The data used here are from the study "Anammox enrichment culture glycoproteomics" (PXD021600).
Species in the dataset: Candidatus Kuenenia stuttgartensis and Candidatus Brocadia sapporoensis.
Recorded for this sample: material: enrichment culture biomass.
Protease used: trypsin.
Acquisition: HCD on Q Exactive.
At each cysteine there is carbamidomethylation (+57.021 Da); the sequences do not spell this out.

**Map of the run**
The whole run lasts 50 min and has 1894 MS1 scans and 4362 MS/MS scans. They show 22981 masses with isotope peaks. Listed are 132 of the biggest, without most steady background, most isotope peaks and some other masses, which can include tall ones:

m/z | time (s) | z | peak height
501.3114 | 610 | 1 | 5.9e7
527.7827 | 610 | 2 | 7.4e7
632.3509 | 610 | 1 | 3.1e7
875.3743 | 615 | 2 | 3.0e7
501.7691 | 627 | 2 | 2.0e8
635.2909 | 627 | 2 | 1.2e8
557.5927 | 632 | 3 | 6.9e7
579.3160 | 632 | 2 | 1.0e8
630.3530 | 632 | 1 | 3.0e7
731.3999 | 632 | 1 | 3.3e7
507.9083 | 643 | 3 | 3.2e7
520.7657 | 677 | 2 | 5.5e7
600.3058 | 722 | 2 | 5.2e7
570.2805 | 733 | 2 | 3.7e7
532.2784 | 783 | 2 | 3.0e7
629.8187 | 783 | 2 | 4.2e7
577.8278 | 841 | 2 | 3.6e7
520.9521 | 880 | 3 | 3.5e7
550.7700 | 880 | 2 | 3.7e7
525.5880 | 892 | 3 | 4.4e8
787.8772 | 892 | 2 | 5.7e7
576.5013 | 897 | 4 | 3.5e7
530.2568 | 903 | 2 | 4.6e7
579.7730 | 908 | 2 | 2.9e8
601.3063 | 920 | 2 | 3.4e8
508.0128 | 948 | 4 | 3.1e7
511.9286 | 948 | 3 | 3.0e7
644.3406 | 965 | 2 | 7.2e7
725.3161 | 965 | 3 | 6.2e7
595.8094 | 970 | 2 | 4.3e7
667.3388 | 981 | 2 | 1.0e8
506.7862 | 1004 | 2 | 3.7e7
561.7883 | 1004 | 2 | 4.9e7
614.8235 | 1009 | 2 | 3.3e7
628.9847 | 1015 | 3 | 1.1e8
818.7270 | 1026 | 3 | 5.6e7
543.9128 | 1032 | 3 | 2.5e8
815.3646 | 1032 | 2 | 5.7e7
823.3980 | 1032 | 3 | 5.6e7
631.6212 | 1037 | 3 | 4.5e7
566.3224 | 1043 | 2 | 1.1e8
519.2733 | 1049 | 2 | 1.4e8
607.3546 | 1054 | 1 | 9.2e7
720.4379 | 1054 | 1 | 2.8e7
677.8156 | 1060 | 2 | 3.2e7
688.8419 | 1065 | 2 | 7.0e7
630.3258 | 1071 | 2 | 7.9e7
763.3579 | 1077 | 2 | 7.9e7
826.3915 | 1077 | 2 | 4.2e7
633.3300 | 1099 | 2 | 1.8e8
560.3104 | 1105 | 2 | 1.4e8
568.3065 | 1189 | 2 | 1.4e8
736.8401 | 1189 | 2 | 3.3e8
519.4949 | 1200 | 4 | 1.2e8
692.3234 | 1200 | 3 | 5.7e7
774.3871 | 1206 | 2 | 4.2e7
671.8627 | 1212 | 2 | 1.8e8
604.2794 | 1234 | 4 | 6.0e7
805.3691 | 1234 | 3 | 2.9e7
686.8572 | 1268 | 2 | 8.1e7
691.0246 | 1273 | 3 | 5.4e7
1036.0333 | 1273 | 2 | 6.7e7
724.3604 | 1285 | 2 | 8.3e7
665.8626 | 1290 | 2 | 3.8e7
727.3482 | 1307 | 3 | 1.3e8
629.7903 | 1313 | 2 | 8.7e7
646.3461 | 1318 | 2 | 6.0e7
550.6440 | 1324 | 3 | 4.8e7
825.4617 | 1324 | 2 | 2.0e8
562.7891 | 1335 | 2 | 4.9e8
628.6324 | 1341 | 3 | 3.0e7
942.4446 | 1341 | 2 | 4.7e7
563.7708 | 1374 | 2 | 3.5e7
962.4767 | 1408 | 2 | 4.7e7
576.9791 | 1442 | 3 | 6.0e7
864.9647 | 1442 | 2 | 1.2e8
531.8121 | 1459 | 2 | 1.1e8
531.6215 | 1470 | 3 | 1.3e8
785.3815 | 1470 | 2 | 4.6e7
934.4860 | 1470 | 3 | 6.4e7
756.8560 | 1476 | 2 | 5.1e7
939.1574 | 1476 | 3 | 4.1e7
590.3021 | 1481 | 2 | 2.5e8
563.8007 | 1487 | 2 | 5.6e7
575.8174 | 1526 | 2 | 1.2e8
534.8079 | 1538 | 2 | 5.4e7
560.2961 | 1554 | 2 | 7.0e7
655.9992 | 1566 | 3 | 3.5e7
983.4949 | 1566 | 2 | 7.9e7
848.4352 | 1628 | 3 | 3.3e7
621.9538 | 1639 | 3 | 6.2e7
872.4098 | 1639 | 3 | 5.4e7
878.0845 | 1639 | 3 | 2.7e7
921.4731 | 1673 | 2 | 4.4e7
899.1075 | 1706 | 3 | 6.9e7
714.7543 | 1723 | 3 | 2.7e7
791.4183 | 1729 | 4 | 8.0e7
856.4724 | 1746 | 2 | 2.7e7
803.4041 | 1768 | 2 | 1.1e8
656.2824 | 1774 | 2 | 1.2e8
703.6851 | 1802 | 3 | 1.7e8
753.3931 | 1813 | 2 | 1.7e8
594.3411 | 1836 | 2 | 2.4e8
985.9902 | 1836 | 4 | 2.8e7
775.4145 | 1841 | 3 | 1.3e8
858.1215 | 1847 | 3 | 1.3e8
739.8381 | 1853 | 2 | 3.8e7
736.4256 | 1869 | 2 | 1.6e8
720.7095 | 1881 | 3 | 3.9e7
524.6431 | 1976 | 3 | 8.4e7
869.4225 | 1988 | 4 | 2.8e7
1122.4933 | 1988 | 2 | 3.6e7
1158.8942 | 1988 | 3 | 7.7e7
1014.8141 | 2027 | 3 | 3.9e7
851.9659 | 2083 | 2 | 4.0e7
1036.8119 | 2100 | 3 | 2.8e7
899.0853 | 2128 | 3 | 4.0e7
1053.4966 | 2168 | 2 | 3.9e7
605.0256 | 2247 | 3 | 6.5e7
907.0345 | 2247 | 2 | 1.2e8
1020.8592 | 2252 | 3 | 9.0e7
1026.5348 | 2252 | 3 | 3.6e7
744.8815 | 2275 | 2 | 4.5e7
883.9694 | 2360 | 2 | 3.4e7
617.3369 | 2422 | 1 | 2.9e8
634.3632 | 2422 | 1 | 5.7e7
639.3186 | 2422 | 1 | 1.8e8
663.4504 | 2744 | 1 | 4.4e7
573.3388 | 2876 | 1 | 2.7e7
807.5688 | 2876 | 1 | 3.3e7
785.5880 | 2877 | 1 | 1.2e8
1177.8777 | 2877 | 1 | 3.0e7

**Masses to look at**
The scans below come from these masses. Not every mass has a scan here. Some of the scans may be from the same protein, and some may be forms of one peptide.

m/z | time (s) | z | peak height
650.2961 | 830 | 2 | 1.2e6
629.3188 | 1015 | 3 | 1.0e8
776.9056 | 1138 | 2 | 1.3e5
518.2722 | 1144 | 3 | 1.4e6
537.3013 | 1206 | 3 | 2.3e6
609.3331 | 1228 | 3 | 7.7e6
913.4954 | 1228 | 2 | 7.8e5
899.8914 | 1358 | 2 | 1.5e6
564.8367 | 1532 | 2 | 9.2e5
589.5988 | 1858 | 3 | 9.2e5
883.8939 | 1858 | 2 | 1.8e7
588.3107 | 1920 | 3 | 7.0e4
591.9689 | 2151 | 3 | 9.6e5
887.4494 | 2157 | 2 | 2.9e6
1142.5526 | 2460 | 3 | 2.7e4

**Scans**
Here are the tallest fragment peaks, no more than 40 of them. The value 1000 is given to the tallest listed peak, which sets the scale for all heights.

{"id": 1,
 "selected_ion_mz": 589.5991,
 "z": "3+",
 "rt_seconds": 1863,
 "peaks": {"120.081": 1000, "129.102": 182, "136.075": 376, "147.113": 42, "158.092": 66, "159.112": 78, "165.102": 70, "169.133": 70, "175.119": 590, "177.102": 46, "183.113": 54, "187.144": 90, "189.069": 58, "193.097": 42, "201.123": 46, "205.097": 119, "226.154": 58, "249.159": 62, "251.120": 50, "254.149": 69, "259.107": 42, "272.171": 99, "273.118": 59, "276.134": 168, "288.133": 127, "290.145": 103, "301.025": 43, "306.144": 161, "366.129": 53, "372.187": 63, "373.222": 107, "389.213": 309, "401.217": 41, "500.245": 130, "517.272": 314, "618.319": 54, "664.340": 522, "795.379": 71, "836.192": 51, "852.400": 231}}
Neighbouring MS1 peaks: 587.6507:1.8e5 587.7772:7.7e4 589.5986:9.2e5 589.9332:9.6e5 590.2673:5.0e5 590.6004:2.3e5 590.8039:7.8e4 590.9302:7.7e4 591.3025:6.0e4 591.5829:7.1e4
Top candidate: FGTIYSDMGMFQVDR (0.99)
Source protein: Hydroxylamine oxidoreductase (hao, Q1PX48, Kuenenia stuttgartiensis)
Peak labels: y1+ = 175.119, y2+ = 290.145, y3+ = 389.213, y4+ = 517.272, y5+ = 664.340, y6+ = 795.379, y7+ = 852.400, b2+ = 205.097, b3+ = 306.144, y1-NH3+ = 158.092, y2-NH3+ = 273.118, y3-NH3+ = 372.187, y4-NH3+ = 500.245, b3-H2O+ = 288.133, b4-H2O+ = 401.217, a2+ = 177.102, internal-MG = 189.069, internal-FQ = 276.134, internal-YSD = 366.129, Imm-F = 120.081, Imm-Y = 136.075

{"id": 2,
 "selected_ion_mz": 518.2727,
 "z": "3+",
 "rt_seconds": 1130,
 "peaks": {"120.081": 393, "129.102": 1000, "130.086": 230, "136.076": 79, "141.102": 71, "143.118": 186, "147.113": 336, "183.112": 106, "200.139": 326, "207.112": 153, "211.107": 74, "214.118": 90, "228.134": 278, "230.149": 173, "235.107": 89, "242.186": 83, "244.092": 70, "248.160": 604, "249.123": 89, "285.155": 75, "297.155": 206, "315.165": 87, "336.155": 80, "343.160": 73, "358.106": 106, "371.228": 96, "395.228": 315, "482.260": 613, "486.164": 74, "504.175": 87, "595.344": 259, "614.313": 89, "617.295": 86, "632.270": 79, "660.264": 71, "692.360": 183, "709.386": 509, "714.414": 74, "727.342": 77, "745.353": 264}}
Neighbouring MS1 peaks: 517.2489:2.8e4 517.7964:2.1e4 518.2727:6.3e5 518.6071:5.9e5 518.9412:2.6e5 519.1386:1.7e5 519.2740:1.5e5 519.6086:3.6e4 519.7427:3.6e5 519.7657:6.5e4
Top candidate: LKEMDAGVNLSFTK (0.99)
Source protein: Hydroxylamine oxidoreductase (hao, Q1PX48, Kuenenia stuttgartiensis)
Peak labels: y1+ = 147.113, y2+ = 248.160, y3+ = 395.228, y4+ = 482.260, y5+ = 595.344, y6+ = 709.386, b2+ = 242.186, b3+ = 371.228, b5+ = 617.295, b7+ = 745.353, y1-H2O+ = 129.102, y1-NH3+ = 130.086, y2-H2O+ = 230.149, y6-NH3+ = 692.360, b6-NH3++ = 336.155, b7-H2O+ = 727.342, internal-NL-CO = 200.139, internal-SF-CO = 207.112, internal-VN = 214.118, internal-NL = 228.134, internal-SF = 235.107, internal-DAG = 244.092, internal-FT = 249.123, internal-NLS-H2O = 297.155, internal-NLS = 315.165, internal-DAGV = 343.160, Imm-F = 120.081

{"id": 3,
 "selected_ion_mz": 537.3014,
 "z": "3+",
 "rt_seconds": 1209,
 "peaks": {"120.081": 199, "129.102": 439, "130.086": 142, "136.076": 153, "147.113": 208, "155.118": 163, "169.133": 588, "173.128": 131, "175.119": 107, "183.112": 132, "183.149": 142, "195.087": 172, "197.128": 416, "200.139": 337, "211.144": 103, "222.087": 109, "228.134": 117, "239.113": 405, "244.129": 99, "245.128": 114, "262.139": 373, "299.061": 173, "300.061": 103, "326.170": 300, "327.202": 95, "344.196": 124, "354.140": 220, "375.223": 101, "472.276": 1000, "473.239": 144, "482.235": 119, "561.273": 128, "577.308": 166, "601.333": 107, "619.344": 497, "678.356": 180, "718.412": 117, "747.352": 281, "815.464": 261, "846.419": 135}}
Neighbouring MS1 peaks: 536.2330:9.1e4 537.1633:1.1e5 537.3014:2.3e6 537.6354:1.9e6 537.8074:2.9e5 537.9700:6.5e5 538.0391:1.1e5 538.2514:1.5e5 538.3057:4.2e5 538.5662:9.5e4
Top candidate: THDKLTVPVFPLDK (0.99)
Source protein: Large ribosomal subunit protein bL32 (l32, Q1PYH1, Kuenenia stuttgartiensis)
Peak labels: y1+ = 147.113, y2+ = 262.139, y3+ = 375.223, y4+ = 472.276, y5+ = 619.344, y6+ = 718.412, y7+ = 815.464, b2+ = 239.113, b3+ = 354.140, b4+ = 482.235, y1-H2O+ = 129.102, y1-NH3+ = 130.086, y2-H2O+ = 244.129, y5-H2O+ = 601.333, b5-H2O+ = 577.308, b6-H2O+ = 678.356, internal-VP-CO = 169.133, internal-PL-CO = 183.149, internal-VP = 197.128, internal-PL = 211.144, internal-FP = 245.128, internal-PLD = 326.170, internal-PVF = 344.196, internal-FPLD = 473.239, Imm-F = 120.081

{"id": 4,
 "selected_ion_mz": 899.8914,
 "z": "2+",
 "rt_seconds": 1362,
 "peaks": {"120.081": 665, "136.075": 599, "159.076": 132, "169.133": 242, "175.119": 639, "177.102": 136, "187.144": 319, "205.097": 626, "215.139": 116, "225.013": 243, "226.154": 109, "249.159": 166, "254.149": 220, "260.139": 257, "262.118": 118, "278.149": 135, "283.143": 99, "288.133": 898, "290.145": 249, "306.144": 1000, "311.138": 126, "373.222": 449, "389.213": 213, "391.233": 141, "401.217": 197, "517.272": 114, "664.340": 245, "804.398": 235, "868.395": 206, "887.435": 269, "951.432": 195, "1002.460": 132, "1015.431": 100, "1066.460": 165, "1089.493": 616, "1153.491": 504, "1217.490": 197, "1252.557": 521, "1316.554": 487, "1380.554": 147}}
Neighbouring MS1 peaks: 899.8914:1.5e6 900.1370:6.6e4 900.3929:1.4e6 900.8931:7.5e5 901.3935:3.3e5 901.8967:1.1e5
Relative to scan 1, the neutral mass is about 31.99 Da heavier. Recurring here: scan 1's b2+, b3+, y1+, y2+, y3+, y4+ and y5+.
Top candidate: FGTIYSDM[+15.9949]GM[+15.9949]FQVDR (0.99)
Source protein: Hydroxylamine oxidoreductase (hao, Q1PX48, Kuenenia stuttgartiensis)
Peak labels: y1+ = 175.119, y2+ = 290.145, y3+ = 389.213, y4+ = 517.272, y5+ = 664.340, y7+ = 868.395, y8+ = 1015.431, y10+ = 1217.490, y11+ = 1380.554, b2+ = 205.097, b3+ = 306.144, y7-CH4SO+ = 804.398, y8-CH4SO+ = 951.432, y9-CH4SO+ = 1066.460, y10-CH4SO+ = 1153.491, y11-CH4SO+ = 1316.554, b3-H2O+ = 288.133, b4-H2O+ = 401.217, a2+ = 177.102, a3+ = 278.149, internal-GT = 159.076, internal-TI-CO = 187.144, internal-TI = 215.139, Imm-F = 120.081, Imm-Y = 136.075

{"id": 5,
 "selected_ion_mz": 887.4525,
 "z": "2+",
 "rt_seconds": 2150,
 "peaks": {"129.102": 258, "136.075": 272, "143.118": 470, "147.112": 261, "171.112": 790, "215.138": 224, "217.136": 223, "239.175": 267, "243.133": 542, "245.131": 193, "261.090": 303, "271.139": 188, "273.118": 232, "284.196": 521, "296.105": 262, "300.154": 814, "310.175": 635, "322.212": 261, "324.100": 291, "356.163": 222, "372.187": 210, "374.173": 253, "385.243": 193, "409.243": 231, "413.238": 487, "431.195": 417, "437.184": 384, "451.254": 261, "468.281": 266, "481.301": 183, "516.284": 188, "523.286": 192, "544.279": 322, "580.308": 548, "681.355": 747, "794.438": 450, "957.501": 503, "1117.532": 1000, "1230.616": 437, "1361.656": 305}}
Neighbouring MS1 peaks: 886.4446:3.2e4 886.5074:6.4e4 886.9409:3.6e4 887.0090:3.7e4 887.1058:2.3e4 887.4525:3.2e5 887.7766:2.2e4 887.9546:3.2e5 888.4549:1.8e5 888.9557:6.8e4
Top candidate: LGLEMICYLTGNVYK (0.90)
Source protein: Hydroxylamine oxidoreductase (hao, Q1PX48, Kuenenia stuttgartiensis)
Peak labels: y1+ = 147.112, y2+ = 310.175, y3+ = 409.243, y4+ = 523.286, y5+ = 580.308, y6+ = 681.355, y7+ = 794.438, y8+ = 957.501, y9+ = 1117.532, y10+ = 1230.616, y11+ = 1361.656, b2+ = 171.112, b3+ = 284.196, b4+ = 413.238, b5+ = 544.279, y1-H2O+ = 129.102, a2+ = 143.118, a4+ = 385.243, a5+ = 516.284, internal-LT = 215.138, internal-MI-CO = 217.136, internal-LE = 243.133, internal-MI = 245.131, internal-EM = 261.090, internal-GNV = 271.139, internal-TGN = 273.118, internal-CY-CO = 296.105, internal-GLE = 300.154, internal-CY = 324.100, internal-LEM-H2O = 356.163, internal-TGNV = 372.187, internal-LEM = 374.173, internal-GLEM = 431.195, internal-ICY = 437.184, Imm-Y = 136.075

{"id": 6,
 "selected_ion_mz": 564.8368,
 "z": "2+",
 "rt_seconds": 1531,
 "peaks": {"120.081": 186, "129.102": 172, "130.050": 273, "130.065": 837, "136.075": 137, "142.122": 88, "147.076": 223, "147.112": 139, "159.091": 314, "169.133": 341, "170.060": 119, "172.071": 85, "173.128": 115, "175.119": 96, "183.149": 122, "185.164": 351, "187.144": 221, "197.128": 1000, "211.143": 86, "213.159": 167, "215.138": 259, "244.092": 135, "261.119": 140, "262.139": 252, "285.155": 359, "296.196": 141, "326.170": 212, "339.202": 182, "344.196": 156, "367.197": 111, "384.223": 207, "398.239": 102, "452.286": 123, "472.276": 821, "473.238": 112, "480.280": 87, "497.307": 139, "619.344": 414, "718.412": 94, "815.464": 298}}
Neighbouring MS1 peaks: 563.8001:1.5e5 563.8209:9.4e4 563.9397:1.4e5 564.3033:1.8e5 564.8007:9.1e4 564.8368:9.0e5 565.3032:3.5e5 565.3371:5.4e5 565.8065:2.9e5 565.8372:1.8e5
Against scan 3, this peptide measures about 481.22 Da lighter. Recurring here: that scan's y1+, y2+, y4+, y5+, y6+ and y7+.
Top candidate: LTVPVFPLDK (0.99)
Source protein: Large ribosomal subunit protein bL32 (l32, Q1PYH1, Kuenenia stuttgartiensis)
Peak labels: y1+ = 147.112, y2+ = 262.139, y4+ = 472.276, y5+ = 619.344, y6+ = 718.412, y7+ = 815.464, b2+ = 215.138, y1-H2O+ = 129.102, b2-H2O+ = 197.128, b3-H2O+ = 296.196, a2+ = 187.144, internal-PL-CO = 183.149, internal-PL = 211.143, internal-PLD = 326.170, internal-PVF = 344.196, internal-FPLD = 473.238, Imm-F = 120.081

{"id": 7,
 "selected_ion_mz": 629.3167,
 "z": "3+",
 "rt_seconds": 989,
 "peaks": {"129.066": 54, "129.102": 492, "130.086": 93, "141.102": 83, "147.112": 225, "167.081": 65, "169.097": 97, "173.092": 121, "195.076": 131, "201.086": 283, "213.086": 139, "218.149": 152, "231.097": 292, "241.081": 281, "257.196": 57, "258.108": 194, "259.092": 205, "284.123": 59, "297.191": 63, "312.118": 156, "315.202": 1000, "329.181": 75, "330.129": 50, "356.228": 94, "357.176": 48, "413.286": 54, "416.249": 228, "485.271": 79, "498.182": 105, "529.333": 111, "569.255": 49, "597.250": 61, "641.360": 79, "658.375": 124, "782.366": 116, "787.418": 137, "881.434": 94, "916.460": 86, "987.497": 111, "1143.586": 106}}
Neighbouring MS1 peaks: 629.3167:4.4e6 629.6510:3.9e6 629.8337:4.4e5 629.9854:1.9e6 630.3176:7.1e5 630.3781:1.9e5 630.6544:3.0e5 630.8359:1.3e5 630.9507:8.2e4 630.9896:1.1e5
Top candidate: EEAEGVKGVAEEELTPAK (0.99)
Source protein: Nitrite oxidoreductase subunit C (nrxC, Q1PZD4, Kuenenia stuttgartiensis)
Peak labels: y1+ = 147.112, y2+ = 218.149, y3+ = 315.202, y4+ = 416.249, y5+ = 529.333, y6+ = 658.375, y7+ = 787.418, y8+ = 916.460, y9+ = 987.497, y11+ = 1143.586, b2+ = 259.092, b3+ = 330.129, y1-H2O+ = 129.102, y1-NH3+ = 130.086, y3-H2O+ = 297.191, b2-H2O+ = 241.081, b3-H2O+ = 312.118, b5-H2O+ = 498.182, b6-H2O+ = 597.250, b8-H2O+ = 782.366, b9-H2O+ = 881.434, a2+ = 231.097, internal-PA-CO = 141.102, internal-PA = 169.097, internal-EA-CO = 173.092, internal-EA = 201.086, internal-AEG = 258.108, internal-KGVA = 356.228, internal-AEGV = 357.176

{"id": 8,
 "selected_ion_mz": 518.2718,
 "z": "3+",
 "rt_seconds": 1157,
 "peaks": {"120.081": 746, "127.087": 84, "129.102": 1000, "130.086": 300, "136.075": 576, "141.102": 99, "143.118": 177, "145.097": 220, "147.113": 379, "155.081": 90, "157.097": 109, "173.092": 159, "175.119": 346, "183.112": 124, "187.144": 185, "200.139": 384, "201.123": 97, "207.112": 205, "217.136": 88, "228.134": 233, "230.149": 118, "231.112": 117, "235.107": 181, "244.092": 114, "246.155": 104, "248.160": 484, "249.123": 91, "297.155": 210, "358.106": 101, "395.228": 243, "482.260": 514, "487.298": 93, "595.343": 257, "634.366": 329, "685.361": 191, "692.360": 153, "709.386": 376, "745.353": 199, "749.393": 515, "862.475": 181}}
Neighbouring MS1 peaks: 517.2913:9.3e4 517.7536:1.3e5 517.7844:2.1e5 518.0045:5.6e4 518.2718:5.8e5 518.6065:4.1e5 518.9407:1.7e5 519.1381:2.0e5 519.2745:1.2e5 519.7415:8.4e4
Same precursor as scan 2 and at about the same time. The peaks in common include scan 2's b7+, y1+, y2+, y3+, y4+, y5+ and y6+.
Top candidate: LKEMDAGVNLSFTK (0.99)
Source protein: Hydroxylamine oxidoreductase (hao, Q1PX48, Kuenenia stuttgartiensis)
Peak labels: y1+ = 147.113, y2+ = 248.160, y3+ = 395.228, y4+ = 482.260, y5+ = 595.343, y6+ = 709.386, b7+ = 745.353, y1-H2O+ = 129.102, y1-NH3+ = 130.086, y2-H2O+ = 230.149, y6-NH3+ = 692.360, internal-AGV = 228.134, internal-DAG = 244.092, Imm-F = 120.081

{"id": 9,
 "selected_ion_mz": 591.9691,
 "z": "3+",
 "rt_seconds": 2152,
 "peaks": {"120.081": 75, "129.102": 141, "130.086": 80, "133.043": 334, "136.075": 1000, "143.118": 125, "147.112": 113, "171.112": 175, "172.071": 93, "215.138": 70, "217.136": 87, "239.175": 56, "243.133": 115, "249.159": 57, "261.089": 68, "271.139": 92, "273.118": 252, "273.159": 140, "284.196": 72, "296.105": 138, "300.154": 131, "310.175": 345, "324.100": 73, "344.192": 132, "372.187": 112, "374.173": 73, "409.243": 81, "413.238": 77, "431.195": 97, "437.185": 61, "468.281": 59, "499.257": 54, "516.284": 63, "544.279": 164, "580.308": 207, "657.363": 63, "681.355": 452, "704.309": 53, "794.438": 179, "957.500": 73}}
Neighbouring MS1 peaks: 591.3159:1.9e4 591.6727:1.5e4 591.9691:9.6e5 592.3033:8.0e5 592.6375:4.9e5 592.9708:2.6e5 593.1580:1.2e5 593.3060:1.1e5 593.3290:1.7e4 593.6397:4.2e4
The same neutral mass as scan 5, in a different charge state and at about the same time. Recurring here: that scan's b5+, y1+, y2+, y3+, y5+, y6+, y7+ and y8+.
Top candidate: LGLEMICYLTGNVYK (0.99)
Source protein: Hydroxylamine oxidoreductase (hao, Q1PX48, Kuenenia stuttgartiensis)
Peak labels: y1+ = 147.112, y2+ = 310.175, y3+ = 409.243, y5+ = 580.308, y6+ = 681.355, y7+ = 794.438, y8+ = 957.500, b2+ = 171.112, b3+ = 284.196, b4+ = 413.238, b5+ = 544.279, b6+ = 657.363, y1-H2O+ = 129.102, y1-NH3+ = 130.086, a2+ = 143.118, a5+ = 516.284, internal-GN = 172.071, internal-LT = 215.138, internal-LE = 243.133, internal-EM = 261.089, internal-GNV = 271.139, internal-TGN = 273.118, internal-CY-CO = 296.105, internal-GLE = 300.154, internal-CY = 324.100, internal-TGNV = 372.187, internal-LEM = 374.173, internal-GLEM = 431.195, internal-ICY = 437.185, Imm-C(cam) = 133.043, Imm-Y = 136.075

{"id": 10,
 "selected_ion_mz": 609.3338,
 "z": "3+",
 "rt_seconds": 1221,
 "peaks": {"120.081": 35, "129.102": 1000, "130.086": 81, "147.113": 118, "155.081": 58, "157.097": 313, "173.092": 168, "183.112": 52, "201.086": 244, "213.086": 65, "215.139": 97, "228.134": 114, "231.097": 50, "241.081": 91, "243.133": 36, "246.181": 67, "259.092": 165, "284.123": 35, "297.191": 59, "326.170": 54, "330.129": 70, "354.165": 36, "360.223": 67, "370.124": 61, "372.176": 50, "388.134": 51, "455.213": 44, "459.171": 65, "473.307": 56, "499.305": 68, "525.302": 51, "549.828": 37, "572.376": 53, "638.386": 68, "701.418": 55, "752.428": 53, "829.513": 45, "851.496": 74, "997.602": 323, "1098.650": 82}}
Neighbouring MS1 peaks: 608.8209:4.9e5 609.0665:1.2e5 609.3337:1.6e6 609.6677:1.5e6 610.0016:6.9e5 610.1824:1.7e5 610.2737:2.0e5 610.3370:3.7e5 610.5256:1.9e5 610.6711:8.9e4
Top candidate: GVAEEELTPAKEVLNVK (0.99)
Source protein: Nitrite oxidoreductase subunit C (nrxC, Q1PZD4, Kuenenia stuttgartiensis)
Peak labels: y1+ = 147.113, y2+ = 246.181, y3+ = 360.223, y4+ = 473.307, y5+ = 572.376, y6+ = 701.418, y7+ = 829.513, y9+ = 997.602, y9++ = 499.305, y10+ = 1098.650, y10++ = 549.828, b2+ = 157.097, b3+ = 228.134, y1-NH3+ = 130.086, a2+ = 129.102, internal-AE-CO = 173.092, internal-AE = 201.086, internal-LT = 215.139, internal-EE-CO = 231.097, internal-EE-H2O = 241.081, internal-EL = 243.133, internal-EE = 259.092, internal-PAK = 297.191, internal-AEE = 330.129, internal-EEL-H2O = 354.165, internal-EEE-H2O = 370.124, internal-EEL = 372.176, internal-EEE = 388.134, internal-AEEE = 459.171, internal-PAKEV = 525.302, internal-PAKEVL = 638.386

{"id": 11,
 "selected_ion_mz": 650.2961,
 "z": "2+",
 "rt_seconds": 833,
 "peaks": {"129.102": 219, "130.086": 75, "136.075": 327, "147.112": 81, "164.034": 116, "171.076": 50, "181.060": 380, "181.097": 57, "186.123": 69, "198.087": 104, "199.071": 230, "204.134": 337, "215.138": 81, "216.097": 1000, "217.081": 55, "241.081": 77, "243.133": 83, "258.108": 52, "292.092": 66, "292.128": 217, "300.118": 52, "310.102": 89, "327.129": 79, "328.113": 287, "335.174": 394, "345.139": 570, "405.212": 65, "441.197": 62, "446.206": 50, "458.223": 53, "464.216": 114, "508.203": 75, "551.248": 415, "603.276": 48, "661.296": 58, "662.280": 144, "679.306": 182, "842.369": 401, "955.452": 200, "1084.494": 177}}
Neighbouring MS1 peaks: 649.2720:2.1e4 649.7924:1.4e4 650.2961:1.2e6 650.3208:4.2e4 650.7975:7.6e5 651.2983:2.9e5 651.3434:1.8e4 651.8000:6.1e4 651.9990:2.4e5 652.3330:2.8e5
Top candidate: SQELYQSEMGK (0.99)
Source protein: Nucleoid-associated protein KsCSTR_22120 (KsCSTR_22120, Q1Q3B0, Kuenenia stuttgartiensis)
Peak labels: y1+ = 147.112, y2+ = 204.134, y3+ = 335.174, y4+ = 464.216, y5+ = 551.248, y6+ = 679.306, y7+ = 842.369, y8+ = 955.452, y9+ = 1084.494, b2+ = 216.097, b3+ = 345.139, b4+ = 458.223, y1-H2O+ = 129.102, y1-NH3+ = 130.086, y2-H2O+ = 186.123, y4-H2O+ = 446.206, y6-H2O+ = 661.296, y6-NH3+ = 662.280, b2-H2O+ = 198.087, b2-NH3+ = 199.071, b3-H2O+ = 327.129, b3-NH3+ = 328.113, b4-NH3+ = 441.197, b5-H2O+ = 603.276, internal-EL-CO = 215.138, internal-SE = 217.081, internal-EL = 243.133, internal-QE = 258.108, internal-YQ = 292.128, internal-LYQ = 405.212, internal-YQSE = 508.203, Imm-Y = 136.075

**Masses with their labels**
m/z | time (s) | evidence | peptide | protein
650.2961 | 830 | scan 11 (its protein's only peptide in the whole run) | SQELYQSEMGK | Nucleoid-associated protein KsCSTR_22120 (Q1Q3B0) (rests on one peptide)
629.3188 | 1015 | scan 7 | EEAEGVKGVAEEELTPAK | nrxC
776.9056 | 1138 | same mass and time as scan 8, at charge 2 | LKEMDAGVNLSFTK | hao
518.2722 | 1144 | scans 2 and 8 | LKEMDAGVNLSFTK | hao
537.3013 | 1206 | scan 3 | THDKLTVPVFPLDK | l32
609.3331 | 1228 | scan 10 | GVAEEELTPAKEVLNVK | nrxC
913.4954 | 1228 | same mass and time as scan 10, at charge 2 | GVAEEELTPAKEVLNVK | nrxC
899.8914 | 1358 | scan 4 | FGTIYSDM[+15.9949]GM[+15.9949]FQVDR | hao
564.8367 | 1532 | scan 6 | LTVPVFPLDK | l32
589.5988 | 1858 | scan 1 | FGTIYSDMGMFQVDR | hao
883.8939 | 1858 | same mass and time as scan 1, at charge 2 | FGTIYSDMGMFQVDR | hao
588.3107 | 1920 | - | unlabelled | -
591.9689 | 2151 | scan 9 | LGLEMICYLTGNVYK | hao
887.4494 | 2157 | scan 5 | LGLEMICYLTGNVYK | hao
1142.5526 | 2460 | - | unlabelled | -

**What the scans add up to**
- Scans 1, 2, 4, 5, 8 and 9: 3 peptides of Hydroxylamine oxidoreductase (hao, Q1PX48, Kuenenia stuttgartiensis). These scans cover residues 316-330, 359-372 and 425-439 of its 536 residues.
- Scans 3 and 6: 2 peptides of Large ribosomal subunit protein bL32 (l32, Q1PYH1, Kuenenia stuttgartiensis). These scans cover residues 18-31 of its 75 residues.
- Scans 7 and 10: 2 peptides of Nitrite oxidoreductase subunit C (nrxC, Q1PZD4, Kuenenia stuttgartiensis). These scans cover residues 29-52 of its 322 residues.